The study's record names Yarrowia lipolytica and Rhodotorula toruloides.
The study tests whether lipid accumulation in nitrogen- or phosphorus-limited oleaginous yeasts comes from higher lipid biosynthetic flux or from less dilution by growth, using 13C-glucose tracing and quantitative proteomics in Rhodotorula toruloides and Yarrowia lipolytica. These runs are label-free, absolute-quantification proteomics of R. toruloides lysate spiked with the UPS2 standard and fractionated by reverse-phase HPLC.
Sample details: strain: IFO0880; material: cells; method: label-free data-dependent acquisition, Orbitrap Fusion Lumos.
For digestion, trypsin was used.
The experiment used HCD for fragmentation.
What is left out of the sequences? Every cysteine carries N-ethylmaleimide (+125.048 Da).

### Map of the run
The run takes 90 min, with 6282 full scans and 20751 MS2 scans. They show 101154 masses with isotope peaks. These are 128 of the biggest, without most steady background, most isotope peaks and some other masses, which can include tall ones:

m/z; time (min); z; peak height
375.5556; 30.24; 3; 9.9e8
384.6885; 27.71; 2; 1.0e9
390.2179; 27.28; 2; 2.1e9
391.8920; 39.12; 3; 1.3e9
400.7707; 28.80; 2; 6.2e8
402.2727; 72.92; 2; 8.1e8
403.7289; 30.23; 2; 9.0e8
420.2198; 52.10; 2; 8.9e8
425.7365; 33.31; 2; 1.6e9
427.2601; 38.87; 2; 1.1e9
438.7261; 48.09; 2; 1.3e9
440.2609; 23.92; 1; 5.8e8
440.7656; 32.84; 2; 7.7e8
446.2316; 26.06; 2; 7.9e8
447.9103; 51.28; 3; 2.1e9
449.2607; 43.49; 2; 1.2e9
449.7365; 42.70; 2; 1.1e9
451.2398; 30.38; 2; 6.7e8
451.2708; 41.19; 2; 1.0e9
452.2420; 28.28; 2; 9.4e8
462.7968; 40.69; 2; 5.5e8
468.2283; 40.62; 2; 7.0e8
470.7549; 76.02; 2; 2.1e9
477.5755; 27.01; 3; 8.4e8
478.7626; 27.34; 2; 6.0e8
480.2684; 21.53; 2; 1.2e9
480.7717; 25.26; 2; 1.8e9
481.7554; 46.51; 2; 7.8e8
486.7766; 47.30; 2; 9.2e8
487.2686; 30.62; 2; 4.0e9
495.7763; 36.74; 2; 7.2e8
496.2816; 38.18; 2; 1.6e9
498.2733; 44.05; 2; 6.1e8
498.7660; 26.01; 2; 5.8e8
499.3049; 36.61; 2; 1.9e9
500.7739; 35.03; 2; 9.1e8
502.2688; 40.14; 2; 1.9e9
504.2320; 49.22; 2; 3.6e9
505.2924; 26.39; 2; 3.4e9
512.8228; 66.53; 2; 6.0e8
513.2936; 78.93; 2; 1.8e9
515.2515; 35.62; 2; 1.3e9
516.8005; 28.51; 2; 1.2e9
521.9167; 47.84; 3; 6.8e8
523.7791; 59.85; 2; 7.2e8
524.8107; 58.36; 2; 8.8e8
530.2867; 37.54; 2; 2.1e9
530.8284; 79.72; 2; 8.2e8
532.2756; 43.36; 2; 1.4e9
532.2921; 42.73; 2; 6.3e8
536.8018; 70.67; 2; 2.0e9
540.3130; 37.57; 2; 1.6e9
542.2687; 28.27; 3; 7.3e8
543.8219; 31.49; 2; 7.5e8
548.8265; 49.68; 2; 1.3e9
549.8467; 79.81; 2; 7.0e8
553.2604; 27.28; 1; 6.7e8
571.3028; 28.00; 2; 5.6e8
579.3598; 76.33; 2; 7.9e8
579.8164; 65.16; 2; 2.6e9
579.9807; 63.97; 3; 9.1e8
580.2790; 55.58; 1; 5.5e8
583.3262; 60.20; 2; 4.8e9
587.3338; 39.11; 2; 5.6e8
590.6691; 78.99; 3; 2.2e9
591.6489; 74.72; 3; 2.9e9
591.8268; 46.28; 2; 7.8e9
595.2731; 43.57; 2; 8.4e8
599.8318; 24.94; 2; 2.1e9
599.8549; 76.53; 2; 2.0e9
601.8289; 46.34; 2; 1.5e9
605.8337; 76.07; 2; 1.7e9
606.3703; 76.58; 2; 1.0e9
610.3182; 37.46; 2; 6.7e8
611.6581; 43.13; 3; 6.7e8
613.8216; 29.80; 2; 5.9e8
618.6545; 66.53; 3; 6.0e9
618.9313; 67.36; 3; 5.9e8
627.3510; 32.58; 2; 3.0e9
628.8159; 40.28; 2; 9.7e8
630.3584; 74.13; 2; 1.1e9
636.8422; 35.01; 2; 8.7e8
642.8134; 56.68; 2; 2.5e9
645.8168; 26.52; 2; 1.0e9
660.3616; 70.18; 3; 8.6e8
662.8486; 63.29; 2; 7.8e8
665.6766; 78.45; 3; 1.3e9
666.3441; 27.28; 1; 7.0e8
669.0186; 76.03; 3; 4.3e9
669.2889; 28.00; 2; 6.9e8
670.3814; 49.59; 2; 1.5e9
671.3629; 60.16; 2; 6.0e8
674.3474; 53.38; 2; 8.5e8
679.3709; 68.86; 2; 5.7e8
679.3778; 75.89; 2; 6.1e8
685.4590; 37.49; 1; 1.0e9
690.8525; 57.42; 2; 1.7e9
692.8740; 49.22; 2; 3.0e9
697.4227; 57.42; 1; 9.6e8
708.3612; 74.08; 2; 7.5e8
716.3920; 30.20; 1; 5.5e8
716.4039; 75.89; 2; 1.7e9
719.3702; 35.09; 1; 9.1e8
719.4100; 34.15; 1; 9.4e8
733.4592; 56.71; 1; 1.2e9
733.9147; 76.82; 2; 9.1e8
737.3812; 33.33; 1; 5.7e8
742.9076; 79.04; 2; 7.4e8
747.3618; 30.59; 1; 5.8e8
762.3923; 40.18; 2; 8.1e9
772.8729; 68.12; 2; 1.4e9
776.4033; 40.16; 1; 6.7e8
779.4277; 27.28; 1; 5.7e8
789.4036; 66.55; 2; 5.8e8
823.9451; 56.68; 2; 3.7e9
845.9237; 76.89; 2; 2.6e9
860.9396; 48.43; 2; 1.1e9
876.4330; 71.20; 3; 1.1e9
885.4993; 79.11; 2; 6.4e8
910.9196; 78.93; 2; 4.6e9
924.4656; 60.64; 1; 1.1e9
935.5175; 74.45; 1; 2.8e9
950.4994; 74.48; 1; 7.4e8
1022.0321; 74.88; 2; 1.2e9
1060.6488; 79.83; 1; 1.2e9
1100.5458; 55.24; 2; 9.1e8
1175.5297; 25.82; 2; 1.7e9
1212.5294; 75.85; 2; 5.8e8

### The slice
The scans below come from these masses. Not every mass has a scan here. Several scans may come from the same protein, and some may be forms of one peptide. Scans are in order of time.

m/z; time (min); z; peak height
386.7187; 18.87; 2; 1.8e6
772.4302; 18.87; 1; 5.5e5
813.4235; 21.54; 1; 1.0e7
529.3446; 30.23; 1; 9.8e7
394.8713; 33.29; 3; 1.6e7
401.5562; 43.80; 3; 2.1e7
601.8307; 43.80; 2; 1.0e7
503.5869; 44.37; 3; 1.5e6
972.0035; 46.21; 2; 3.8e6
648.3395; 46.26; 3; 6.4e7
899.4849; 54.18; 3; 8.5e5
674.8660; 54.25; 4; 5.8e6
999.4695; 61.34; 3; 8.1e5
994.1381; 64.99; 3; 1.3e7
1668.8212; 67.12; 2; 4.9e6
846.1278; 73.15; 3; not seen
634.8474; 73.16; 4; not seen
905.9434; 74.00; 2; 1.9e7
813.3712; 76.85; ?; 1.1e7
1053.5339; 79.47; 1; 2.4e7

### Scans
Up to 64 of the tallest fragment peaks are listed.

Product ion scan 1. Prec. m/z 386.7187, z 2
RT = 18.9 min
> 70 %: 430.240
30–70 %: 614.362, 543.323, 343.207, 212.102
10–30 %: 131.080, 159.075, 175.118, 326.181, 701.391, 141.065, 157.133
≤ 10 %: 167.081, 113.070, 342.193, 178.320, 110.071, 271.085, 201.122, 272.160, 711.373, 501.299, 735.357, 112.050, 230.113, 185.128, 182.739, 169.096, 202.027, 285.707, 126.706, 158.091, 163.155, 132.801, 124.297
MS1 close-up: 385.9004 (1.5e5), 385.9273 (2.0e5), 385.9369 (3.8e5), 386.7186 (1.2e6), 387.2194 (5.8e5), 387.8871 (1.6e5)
Suggested sequence: ASALSPAR (99%)
Annotated peaks: 131.080 is a2 | 141.065 is b2-H2O | 157.133 is internal-AL-CO | 158.091 is y1-NH3 | 159.075 is b2 | 169.096 is internal-PA | 175.118 is y1 | 185.128 is internal-AL | 201.122 is internal-LS | 212.102 is b3-H2O | 230.113 is b3 | 272.160 is internal-SAL | 326.181 is y3-NH3 | 342.193 is y7-H2O++ | 343.207 is y3 | 430.240 is y4 | 543.323 is y5 | 614.362 is y6 | 701.391 is y7

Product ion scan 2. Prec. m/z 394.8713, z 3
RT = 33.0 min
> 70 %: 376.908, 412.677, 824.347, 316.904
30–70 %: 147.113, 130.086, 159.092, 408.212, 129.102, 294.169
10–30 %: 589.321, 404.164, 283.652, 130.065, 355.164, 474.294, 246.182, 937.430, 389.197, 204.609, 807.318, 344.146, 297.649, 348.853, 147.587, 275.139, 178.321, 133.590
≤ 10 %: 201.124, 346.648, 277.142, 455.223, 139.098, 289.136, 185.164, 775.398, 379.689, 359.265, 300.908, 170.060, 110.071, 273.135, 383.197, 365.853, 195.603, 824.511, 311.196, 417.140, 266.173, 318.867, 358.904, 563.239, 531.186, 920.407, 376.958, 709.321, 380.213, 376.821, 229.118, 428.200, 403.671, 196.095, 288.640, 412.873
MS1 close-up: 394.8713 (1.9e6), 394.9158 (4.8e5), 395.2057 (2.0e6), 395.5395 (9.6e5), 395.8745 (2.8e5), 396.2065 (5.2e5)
Suggested sequence: RHNWDDIVK (99%)
Annotated peaks: 110.071 is immonium H | 129.102 is y1-H2O | 130.086 is y1-NH3 | 147.113 is y1 | 147.587 is b2++ | 159.092 is immonium W | 195.603 is b3-H2O++ | 196.095 is b3-NH3++ | 201.124 is internal-DI-CO | 204.609 is b3++ | 229.118 is internal-DI | 246.182 is y2 | 266.173 is a2 | 277.142 is b2-NH3 | 289.136 is b4-NH3++ | 294.169 is b2 | 297.649 is b4++ | 344.146 is internal-DDI | 346.648 is b5-NH3++ | 355.164 is b5++ | 359.265 is y3 | 379.689 is y6-NH3++ | 380.213 is a3 | 389.197 is precursor-NH3+++ | 403.671 is b6-H2O++ | 404.164 is b6-NH3++ | 408.212 is b3 | 412.677 is b6++ | 417.140 is internal-WDD | 474.294 is y4 | 531.186 is internal-NWDD | 589.321 is y5 | 709.321 is b5 | 775.398 is y6 | 807.318 is b6-NH3 | 824.347 is b6 | 920.407 is b7-NH3 | 937.430 is b7

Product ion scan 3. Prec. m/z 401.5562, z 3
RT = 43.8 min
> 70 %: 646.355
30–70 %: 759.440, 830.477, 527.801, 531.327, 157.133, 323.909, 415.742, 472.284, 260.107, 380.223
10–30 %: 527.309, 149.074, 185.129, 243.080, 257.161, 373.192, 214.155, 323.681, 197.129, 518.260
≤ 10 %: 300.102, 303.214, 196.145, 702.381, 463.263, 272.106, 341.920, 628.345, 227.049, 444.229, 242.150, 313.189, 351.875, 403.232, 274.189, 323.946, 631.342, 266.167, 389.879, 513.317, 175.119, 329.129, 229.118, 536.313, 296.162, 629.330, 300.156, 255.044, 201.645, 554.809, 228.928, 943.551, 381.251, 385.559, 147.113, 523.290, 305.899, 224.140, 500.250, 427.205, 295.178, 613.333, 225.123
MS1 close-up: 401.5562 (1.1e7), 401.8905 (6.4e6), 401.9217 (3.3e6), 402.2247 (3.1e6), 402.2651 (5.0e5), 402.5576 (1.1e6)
Suggested sequence: MQLAIDEVRK (99%)
Annotated peaks: 147.113 is y1 | 157.133 is internal-LA-CO | 185.129 is internal-LA | 201.645 is y3++ | 214.155 is internal-QL-CO | 229.118 is internal-ID | 242.150 is internal-QL | 243.080 is b2-NH3 | 257.161 is y4-H2O++ | 260.107 is b2 | 266.167 is y4++ | 300.156 is internal-AID | 303.214 is y2 | 313.189 is internal-QLA | 323.681 is y5++ | 373.192 is b3 | 380.223 is y6++ | 415.742 is y7++ | 427.205 is b4-NH3 | 444.229 is b4 | 472.284 is y8++ | 500.250 is internal-DEVR | 513.317 is y4-H2O | 527.309 is y9-H2O++ | 527.801 is y9-NH3++ | 531.327 is y4 | 536.313 is y9++ | 628.345 is y5-H2O | 629.330 is y5-NH3 | 646.355 is y5 | 759.440 is y6 | 830.477 is y7

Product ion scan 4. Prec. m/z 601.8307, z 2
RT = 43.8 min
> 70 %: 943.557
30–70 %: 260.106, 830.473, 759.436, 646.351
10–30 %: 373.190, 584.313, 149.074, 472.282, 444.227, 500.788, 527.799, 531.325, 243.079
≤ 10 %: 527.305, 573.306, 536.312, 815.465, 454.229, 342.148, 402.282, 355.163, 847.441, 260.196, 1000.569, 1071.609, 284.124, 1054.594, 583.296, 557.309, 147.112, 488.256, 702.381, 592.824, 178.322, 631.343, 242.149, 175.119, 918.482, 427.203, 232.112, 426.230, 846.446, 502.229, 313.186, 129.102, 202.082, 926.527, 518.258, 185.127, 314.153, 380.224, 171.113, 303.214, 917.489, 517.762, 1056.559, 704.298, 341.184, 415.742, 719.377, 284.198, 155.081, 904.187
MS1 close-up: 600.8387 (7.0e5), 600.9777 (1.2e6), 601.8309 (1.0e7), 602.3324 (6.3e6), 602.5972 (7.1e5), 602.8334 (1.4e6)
Same neutral mass as scan 3, at another charge and at about the same time. The peaks in common include scan 3's y4, y5, y6, y6++, y7, y7++, y8++ and y9++.
Suggested sequence: MQLAIDEVRK (99%)
Annotated peaks: 129.102 is y1-H2O | 147.112 is y1 | 185.127 is internal-LA | 232.112 is a2 | 242.149 is internal-QL | 243.079 is b2-NH3 | 260.106 is b2 | 303.214 is y2 | 313.186 is internal-QLA | 373.190 is b3 | 380.224 is y6++ | 402.282 is y3 | 415.742 is y7++ | 427.203 is b4-NH3 | 444.227 is b4 | 472.282 is y8++ | 527.305 is y9-H2O++ | 527.799 is y9-NH3++ | 531.325 is y4 | 536.312 is y9++ | 557.309 is b5 | 592.824 is precursor-H2O++ | 646.351 is y5 | 759.436 is y6 | 830.473 is y7 | 926.527 is y8-NH3 | 943.557 is y8 | 1054.594 is y9-NH3 | 1056.559 is b9 | 1071.609 is y9

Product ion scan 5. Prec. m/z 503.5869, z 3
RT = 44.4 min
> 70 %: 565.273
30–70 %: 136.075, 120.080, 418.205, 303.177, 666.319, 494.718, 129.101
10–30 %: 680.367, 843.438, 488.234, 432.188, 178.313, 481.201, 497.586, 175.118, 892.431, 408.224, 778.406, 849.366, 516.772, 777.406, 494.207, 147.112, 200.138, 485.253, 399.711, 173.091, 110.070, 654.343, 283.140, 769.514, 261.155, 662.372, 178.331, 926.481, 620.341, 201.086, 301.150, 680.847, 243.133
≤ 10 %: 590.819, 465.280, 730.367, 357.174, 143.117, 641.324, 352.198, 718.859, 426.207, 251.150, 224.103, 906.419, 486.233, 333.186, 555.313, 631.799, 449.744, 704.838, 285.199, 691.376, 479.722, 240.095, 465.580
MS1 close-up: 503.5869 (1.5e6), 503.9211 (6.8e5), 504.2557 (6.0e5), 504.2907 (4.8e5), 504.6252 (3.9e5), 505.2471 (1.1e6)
Suggested sequence: LTHLTNYTFDGAR (99%)
Annotated peaks: 110.070 is immonium H | 120.080 is immonium F | 136.075 is immonium Y | 175.118 is y1 | 251.150 is internal-HL | 283.140 is y5++ | 303.177 is y3 | 352.198 is b3 | 418.205 is y4 | 465.280 is b4 | 497.586 is precursor-H2O+++ | 565.273 is y5 | 666.319 is y6 | 680.367 is b6 | 843.438 is b7 | 926.481 is b8-H2O

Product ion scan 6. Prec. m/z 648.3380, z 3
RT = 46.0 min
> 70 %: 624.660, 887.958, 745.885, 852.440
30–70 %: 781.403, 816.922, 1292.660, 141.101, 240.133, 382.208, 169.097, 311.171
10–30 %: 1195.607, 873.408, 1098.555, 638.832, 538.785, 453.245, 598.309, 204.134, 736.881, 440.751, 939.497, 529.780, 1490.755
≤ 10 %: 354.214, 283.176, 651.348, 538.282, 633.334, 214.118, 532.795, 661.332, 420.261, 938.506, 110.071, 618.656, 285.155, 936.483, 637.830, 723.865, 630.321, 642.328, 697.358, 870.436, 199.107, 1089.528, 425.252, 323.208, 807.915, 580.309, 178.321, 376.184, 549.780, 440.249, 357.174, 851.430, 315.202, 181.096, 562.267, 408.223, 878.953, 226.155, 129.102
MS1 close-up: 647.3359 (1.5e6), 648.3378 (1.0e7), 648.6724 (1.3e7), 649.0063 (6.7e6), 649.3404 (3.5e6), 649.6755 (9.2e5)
Suggested sequence: APAAAAPTPPPKPDVWGDGK (99%)
Annotated peaks: 129.102 is y1-H2O | 141.101 is a2 | 169.097 is b2 | 181.096 is internal-PT-H2O | 199.107 is internal-PT | 204.134 is y2 | 214.118 is internal-AAA | 226.155 is internal-PK | 240.133 is b3 | 283.176 is a4 | 285.155 is internal-AAAA | 311.171 is b4 | 323.208 is internal-PPK | 354.214 is a5 | 376.184 is y4 | 382.208 is b5 | 420.261 is internal-PPPK | 425.252 is a6 | 440.249 is internal-KPDV | 453.245 is b6 | 549.780 is y10++ | 598.309 is y11++ | 624.660 is y19+++ | 633.334 is b8-H2O | 637.830 is y12-H2O++ | 642.328 is precursor-H2O+++ | 651.348 is b8 | 661.332 is y6 | 697.358 is y13++ | 736.881 is y14-H2O++ | 745.885 is y14++ | 781.403 is y15++ | 807.915 is y16-H2O++ | 816.922 is y16++ | 852.440 is y17++ | 870.436 is b18++ | 873.408 is y8 | 878.953 is y18-H2O++ | 887.958 is y18++ | 936.483 is y19++ | 1098.555 is y10 | 1195.607 is y11 | 1292.660 is y12 | 1490.755 is y14

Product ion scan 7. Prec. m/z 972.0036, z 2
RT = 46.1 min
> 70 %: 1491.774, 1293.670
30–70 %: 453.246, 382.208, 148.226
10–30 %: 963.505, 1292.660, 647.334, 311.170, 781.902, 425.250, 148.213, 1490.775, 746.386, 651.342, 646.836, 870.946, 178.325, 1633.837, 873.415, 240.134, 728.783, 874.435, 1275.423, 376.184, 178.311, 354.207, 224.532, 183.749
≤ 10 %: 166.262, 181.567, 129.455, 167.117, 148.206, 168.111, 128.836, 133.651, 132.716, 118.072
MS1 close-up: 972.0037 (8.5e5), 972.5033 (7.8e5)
Same neutral mass as scan 6, at another charge and at about the same time. Recurring here: that scan's b4, b5, b6, b8, y4, y8, y12 and y14.
Suggested sequence: APAAAAPTPPPKPDVWGDGK (90%)
Annotated peaks: 240.134 is b3 | 311.170 is b4 | 376.184 is y4 | 382.208 is b5 | 425.250 is a6 | 453.246 is b6 | 646.836 is y12++ | 647.334 is y12++ 13C | 651.342 is b8 | 873.415 is y8 | 963.505 is precursor-NH3++ | 1292.660 is y12 | 1490.775 is y14

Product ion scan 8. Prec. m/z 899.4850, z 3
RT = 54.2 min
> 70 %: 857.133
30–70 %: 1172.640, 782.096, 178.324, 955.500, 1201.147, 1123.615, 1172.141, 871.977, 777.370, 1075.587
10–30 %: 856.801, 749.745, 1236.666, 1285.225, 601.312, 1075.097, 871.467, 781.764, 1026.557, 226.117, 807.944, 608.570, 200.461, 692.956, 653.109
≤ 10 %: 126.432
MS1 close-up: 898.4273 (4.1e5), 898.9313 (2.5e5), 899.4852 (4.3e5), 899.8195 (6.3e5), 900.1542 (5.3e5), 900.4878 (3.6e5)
Suggested sequence: GAPAGPPPPPQRHPLSLAPSAVPPMTR (90%)
Annotated peaks: 226.117 is b3 | 601.312 is y5 | 856.801 is y25+++ | 871.467 is b18++ | 955.500 is y9 | 1026.557 is y10 | 1075.097 is y20++ | 1123.615 is b12 | 1172.141 is y22++ | 1172.640 is y22++ 13C

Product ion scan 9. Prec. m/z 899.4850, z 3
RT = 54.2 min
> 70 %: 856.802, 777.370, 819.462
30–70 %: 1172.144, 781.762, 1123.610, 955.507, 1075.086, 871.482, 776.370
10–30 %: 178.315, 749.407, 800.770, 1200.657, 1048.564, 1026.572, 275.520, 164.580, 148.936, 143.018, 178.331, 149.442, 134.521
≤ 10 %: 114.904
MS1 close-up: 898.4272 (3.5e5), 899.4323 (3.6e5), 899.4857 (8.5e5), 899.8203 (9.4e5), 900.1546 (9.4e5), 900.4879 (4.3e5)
Same precursor as scan 8 and at about the same time. Shared peaks include that scan's b12, b18++, y9, y20++, y22++ and y25+++.
Suggested sequence: GAPAGPPPPPQRHPLSLAPSAVPPMTR (90%)
Annotated peaks: 856.802 is y25+++ | 871.482 is b18++ | 955.507 is y9 | 1026.572 is y19++ | 1048.564 is b22++ | 1075.086 is y20++ | 1123.610 is b12 | 1172.144 is y22++ | 1200.657 is y23++

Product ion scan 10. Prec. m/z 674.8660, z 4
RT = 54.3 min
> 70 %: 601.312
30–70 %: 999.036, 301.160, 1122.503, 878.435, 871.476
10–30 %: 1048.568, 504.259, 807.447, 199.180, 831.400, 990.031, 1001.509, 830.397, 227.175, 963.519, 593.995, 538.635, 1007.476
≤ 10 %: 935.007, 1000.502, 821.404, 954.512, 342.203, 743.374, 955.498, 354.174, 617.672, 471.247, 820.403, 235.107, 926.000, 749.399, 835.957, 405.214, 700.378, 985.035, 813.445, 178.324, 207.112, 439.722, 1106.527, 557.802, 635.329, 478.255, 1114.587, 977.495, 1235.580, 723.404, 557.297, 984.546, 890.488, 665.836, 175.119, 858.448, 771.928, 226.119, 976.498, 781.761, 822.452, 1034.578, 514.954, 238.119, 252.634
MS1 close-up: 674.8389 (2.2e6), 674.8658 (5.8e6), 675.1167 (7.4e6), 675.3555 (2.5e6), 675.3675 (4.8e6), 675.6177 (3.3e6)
The same neutral mass as scan 8, at another charge and at about the same time. Shared peaks include that scan's b3, b18++, y5 and y9.
Suggested sequence: GAPAGPPPPPQRHPLSLAPSAVPPMTR (90%)
Annotated peaks: 175.119 is y1 | 226.119 is b3 | 252.634 is y4++ | 301.160 is y5++ | 354.174 is b5 | 478.255 is y9++ | 504.259 is y4 | 601.312 is y5 | 700.378 is y6 | 781.761 is y22+++ | 835.957 is b17++ | 858.448 is y8 | 871.476 is b18++ | 954.512 is b20-H2O++ | 955.498 is y9 | 963.519 is b20++ | 990.031 is b21-H2O++ | 999.036 is b21++ | 1048.568 is b22++

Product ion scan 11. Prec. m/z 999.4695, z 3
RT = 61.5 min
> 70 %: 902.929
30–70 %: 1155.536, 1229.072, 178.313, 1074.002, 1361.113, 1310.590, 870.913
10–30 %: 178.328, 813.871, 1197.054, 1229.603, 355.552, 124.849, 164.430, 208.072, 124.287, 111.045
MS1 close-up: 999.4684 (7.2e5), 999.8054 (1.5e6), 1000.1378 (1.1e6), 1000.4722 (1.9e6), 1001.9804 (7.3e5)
Suggested sequence: FQTYFYNEVPAGQNVGM[+15.9949]YSRPVEGAR (60%)
Annotated peaks: 902.929 is y17++ | 1074.002 is y20++ | 1155.536 is y21++ | 1229.072 is y22++ | 1310.590 is y23++ | 1361.113 is y24++

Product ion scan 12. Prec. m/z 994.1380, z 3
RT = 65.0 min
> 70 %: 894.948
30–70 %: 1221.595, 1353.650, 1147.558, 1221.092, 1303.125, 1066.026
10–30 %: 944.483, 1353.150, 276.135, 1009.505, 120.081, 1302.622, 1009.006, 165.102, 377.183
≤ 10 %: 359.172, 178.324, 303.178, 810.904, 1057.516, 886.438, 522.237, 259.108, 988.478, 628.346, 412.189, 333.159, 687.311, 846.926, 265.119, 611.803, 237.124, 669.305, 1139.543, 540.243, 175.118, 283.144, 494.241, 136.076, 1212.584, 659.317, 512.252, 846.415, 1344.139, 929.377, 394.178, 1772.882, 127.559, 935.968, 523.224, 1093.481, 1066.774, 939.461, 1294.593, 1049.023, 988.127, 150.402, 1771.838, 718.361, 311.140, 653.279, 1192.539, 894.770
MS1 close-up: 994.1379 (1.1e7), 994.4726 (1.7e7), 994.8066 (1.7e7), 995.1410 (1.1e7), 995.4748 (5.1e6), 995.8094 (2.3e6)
Suggested sequence: FQTYFYNEVPAGQNVGMYSRPVEGAR (99%)
Annotated peaks: 120.081 is immonium F | 136.076 is immonium Y | 175.118 is y1 | 237.124 is internal-TY-CO | 259.108 is b2-NH3 | 265.119 is internal-TY | 276.135 is b2 | 283.144 is internal-YF-CO | 303.178 is y3 | 311.140 is internal-YF | 359.172 is b3-H2O | 377.183 is b3 | 394.178 is internal-TYF-H2O | 412.189 is internal-TYF | 512.252 is a4 | 522.237 is b4-H2O | 523.224 is b4-NH3 | 540.243 is b4 | 611.803 is y11++ | 628.346 is y6 | 659.317 is a5 | 669.305 is b5-H2O | 687.311 is b5 | 718.361 is y13++ | 810.904 is y15++ | 846.415 is y16++ | 886.438 is y17-NH3++ | 894.948 is y17++ | 935.968 is y18-NH3++ | 944.483 is y18++ | 988.478 is precursor-NH3+++ | 1009.006 is y19++ | 1009.505 is y19++ 13C | 1057.516 is y20-NH3++ | 1066.026 is y20++ | 1093.481 is b8 | 1147.558 is y21++ | 1192.539 is b9 | 1212.584 is y22-NH3++ | 1221.092 is y22++ | 1221.595 is y22++ 13C | 1302.622 is y23++ | 1303.125 is y23++ 13C | 1344.139 is y24-H2O++ | 1353.150 is y24++ | 1353.650 is y24++ 13C

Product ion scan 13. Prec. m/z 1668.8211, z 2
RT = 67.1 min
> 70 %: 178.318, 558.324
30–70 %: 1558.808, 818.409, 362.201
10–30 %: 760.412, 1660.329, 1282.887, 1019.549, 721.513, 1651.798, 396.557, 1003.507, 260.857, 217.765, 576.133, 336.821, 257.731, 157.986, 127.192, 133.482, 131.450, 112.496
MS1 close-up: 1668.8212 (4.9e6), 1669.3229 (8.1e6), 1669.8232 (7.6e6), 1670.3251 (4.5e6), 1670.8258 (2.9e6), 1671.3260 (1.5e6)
Suggested sequence: LGTSSLMQPNAFAGTSGGTPTGANVTGTTTPVTGGK (60%)
Annotated peaks: 362.201 is y4 | 558.324 is y6 | 760.412 is y8 | 818.409 is b8 | 1019.549 is y11 | 1558.808 is y17 | 1660.329 is precursor-NH3++

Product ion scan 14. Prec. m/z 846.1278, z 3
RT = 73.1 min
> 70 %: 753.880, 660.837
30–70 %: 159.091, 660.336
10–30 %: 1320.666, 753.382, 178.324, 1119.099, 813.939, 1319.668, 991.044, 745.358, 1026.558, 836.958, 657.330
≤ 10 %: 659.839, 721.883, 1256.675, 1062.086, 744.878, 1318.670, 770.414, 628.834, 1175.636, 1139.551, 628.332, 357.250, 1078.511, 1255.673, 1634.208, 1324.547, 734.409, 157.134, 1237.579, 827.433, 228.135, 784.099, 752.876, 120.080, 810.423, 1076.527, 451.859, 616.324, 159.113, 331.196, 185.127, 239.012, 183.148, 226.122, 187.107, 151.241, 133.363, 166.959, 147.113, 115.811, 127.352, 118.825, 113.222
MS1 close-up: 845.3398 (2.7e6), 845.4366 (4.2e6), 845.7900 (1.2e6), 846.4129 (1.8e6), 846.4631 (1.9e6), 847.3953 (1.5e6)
Suggested sequence: SVINAAGLNAHHILNQILPQEQR (90%)
Annotated peaks: 159.113 is a2 | 187.107 is b2 | 657.330 is y5 | 753.382 is y6-NH3 | 770.414 is y6 | 784.099 is y21+++ | 827.433 is b16++ | 991.044 is y17++ | 1026.558 is y18++ | 1062.086 is y19++ | 1119.099 is y20++ | 1175.636 is y21++

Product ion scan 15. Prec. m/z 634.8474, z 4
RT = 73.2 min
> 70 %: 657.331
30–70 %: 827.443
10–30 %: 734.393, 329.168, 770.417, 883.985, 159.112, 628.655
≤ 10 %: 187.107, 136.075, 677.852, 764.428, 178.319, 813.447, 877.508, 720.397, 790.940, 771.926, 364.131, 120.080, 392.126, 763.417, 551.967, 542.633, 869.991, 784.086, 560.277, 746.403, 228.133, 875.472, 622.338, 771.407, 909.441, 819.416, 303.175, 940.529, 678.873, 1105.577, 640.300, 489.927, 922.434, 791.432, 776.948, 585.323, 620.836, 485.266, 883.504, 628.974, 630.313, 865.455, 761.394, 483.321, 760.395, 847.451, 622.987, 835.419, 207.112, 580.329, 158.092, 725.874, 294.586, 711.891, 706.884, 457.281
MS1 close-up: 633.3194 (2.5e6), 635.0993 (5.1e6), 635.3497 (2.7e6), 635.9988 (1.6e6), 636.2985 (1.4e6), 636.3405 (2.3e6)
Same neutral mass as scan 14, at another charge and at about the same time. Shared peaks include scan 14's b2, b16++, y5, y6 and y21+++.
Suggested sequence: SVINAAGLNAHHILNQILPQEQR (90%)
Annotated peaks: 158.092 is y1-NH3 | 159.112 is a2 | 187.107 is b2 | 228.133 is internal-IN | 303.175 is y2 | 329.168 is y5++ | 485.266 is b5 | 542.633 is y13+++ | 551.967 is b16+++ | 560.277 is y4 | 640.300 is y5-NH3 | 657.331 is y5 | 746.403 is y20+++ | 763.417 is b15++ | 770.417 is y6 | 784.086 is y21+++ | 813.447 is y13++ | 827.443 is b16++ | 875.472 is b17-NH3++ | 883.504 is y7 | 883.985 is b17++ | 940.529 is b18++

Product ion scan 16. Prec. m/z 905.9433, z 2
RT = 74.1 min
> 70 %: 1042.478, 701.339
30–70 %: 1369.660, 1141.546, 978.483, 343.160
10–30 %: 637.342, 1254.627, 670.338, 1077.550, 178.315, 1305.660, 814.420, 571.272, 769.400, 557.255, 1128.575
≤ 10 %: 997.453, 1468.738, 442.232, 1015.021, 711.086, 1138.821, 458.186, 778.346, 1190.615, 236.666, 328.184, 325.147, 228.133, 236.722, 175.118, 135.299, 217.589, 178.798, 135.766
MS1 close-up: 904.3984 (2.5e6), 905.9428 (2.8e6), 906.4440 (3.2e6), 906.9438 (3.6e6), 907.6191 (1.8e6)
Suggested sequence: VDAGVDLVCIPAM[+15.9949]NPR (99%)
Annotated peaks: 175.118 is y1 | 228.133 is internal-AGV | 325.147 is b4-H2O | 328.184 is internal-VDL | 343.160 is b4 | 442.232 is b5 | 557.255 is b6 | 571.272 is y9++ | 637.342 is y6-CH4SO | 670.338 is b7 | 701.339 is y6 | 769.400 is b8 | 814.420 is y7 | 978.483 is y8-CH4SO | 997.453 is b9 | 1042.478 is y8 | 1077.550 is y9-CH4SO | 1141.546 is y9 | 1254.627 is y10 | 1305.660 is y11-CH4SO | 1369.660 is y11 | 1468.738 is y12

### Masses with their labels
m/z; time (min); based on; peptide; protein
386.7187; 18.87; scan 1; ASALSPAR; BY PROTMAP: gi|472584521|gb|EMS22107.1| nucleoporin Nup44 [Rhodosporidium toruloides NP11] gi|647399372|emb|CDR43998.1| RHTO0S08e09142g1_1 [Rhodosporidium toruloides] (A0A0K3CFB3)
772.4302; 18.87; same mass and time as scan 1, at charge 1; ASALSPAR; BY PROTMAP: gi|472584521|gb|EMS22107.1| nucleoporin Nup44 [Rhodosporidium toruloides NP11] gi|647399372|emb|CDR43998.1| RHTO0S08e09142g1_1 [Rhodosporidium toruloides] (A0A0K3CFB3)
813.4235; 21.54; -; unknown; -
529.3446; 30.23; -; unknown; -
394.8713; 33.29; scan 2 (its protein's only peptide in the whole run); RHNWDDIVK; RHTO0S01e14840g1_1 (A0A061ALB7) (rests on one peptide)
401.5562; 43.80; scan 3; MQLAIDEVRK; L-2-hydroxyglutarate dehydrogenase, mitochondrial (A0A0K3CKF0)
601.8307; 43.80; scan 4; MQLAIDEVRK; L-2-hydroxyglutarate dehydrogenase, mitochondrial (A0A0K3CKF0)
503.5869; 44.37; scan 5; LTHLTNYTFDGAR; BY PROTMAP: gi|472583183|gb|EMS20837.1| mitochondrial import receptor subunit TOM40 [Rhodosporidium toruloides NP11] gi|647397407|emb|CDR40390.1| RHTO0S05e02762g1_1 [Rhodosporidium toruloides] (A0A0K3CK86)
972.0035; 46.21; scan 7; APAAAAPTPPPKPDVWGDGK; FGENESH: predicted gene_12.163 protein (A0A0K3CN73)
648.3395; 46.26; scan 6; APAAAAPTPPPKPDVWGDGK; FGENESH: predicted gene_12.163 protein (A0A0K3CN73)
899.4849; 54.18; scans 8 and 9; GAPAGPPPPPQRHPLSLAPSAVPPMTR; FGENESH: predicted gene_12.163 protein (A0A0K3CN73)
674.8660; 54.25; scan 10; GAPAGPPPPPQRHPLSLAPSAVPPMTR; FGENESH: predicted gene_12.163 protein (A0A0K3CN73)
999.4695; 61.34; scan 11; FQTYFYNEVPAGQNVGM[+15.9949]YSRPVEGAR (uncertain); BY PROTMAP: gi|472584521|gb|EMS22107.1| nucleoporin Nup44 [Rhodosporidium toruloides NP11] gi|647399372|emb|CDR43998.1| RHTO0S08e09142g1_1 [Rhodosporidium toruloides] (A0A0K3CFB3), if the peptide is right
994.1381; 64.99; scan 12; FQTYFYNEVPAGQNVGMYSRPVEGAR; BY PROTMAP: gi|472584521|gb|EMS22107.1| nucleoporin Nup44 [Rhodosporidium toruloides NP11] gi|647399372|emb|CDR43998.1| RHTO0S08e09142g1_1 [Rhodosporidium toruloides] (A0A0K3CFB3)
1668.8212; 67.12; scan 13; LGTSSLMQPNAFAGTSGGTPTGANVTGTTTPVTGGK (uncertain); FGENESH: predicted gene_12.163 protein (A0A0K3CN73), if the peptide is right
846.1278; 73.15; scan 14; SVINAAGLNAHHILNQILPQEQR; L-2-hydroxyglutarate dehydrogenase, mitochondrial (A0A0K3CKF0)
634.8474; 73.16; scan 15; SVINAAGLNAHHILNQILPQEQR; L-2-hydroxyglutarate dehydrogenase, mitochondrial (A0A0K3CKF0)
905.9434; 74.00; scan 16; VDAGVDLVCIPAM[+15.9949]NPR; BY PROTMAP: gi|472583183|gb|EMS20837.1| mitochondrial import receptor subunit TOM40 [Rhodosporidium toruloides NP11] gi|647397407|emb|CDR40390.1| RHTO0S05e02762g1_1 [Rhodosporidium toruloides] (A0A0K3CK86)
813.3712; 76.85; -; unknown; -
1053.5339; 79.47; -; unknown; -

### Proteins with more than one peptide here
- Scans 1 and 12: 2 peptides of BY PROTMAP: gi|472584521|gb|EMS22107.1| nucleoporin Nup44 [Rhodosporidium toruloides NP11] gi|647399372|emb|CDR43998.1| RHTO0S08e09142g1_1 [Rhodosporidium toruloides] (FGENESH: predicted gene_5.621, A0A0K3CFB3). These scans cover residues 262-287 and 376-383 of its 505 residues. Scan 11 may belong here too.
- Scans 3, 4, 14 and 15: 2 peptides of L-2-hydroxyglutarate dehydrogenase, mitochondrial (FGENESH: predicted gene_12.165, A0A0K3CKF0). These scans cover residues 241-263 and 348-357 of its 447 residues.
- Scans 5 and 16: 2 peptides of BY PROTMAP: gi|472583183|gb|EMS20837.1| mitochondrial import receptor subunit TOM40 [Rhodosporidium toruloides NP11] gi|647397407|emb|CDR40390.1| RHTO0S05e02762g1_1 [Rhodosporidium toruloides] (FGENESH: predicted gene_6.424, A0A0K3CK86). These scans cover residues 65-77 and 273-288 of its 376 residues.
- Scans 6, 7, 8, 9 and 10: 2 peptides of FGENESH: predicted gene_12.163 protein (FGENESH: predicted gene_12.163, A0A0K3CN73). These scans cover residues 117-143 and 242-261 of its 507 residues. Scan 13 may belong here too.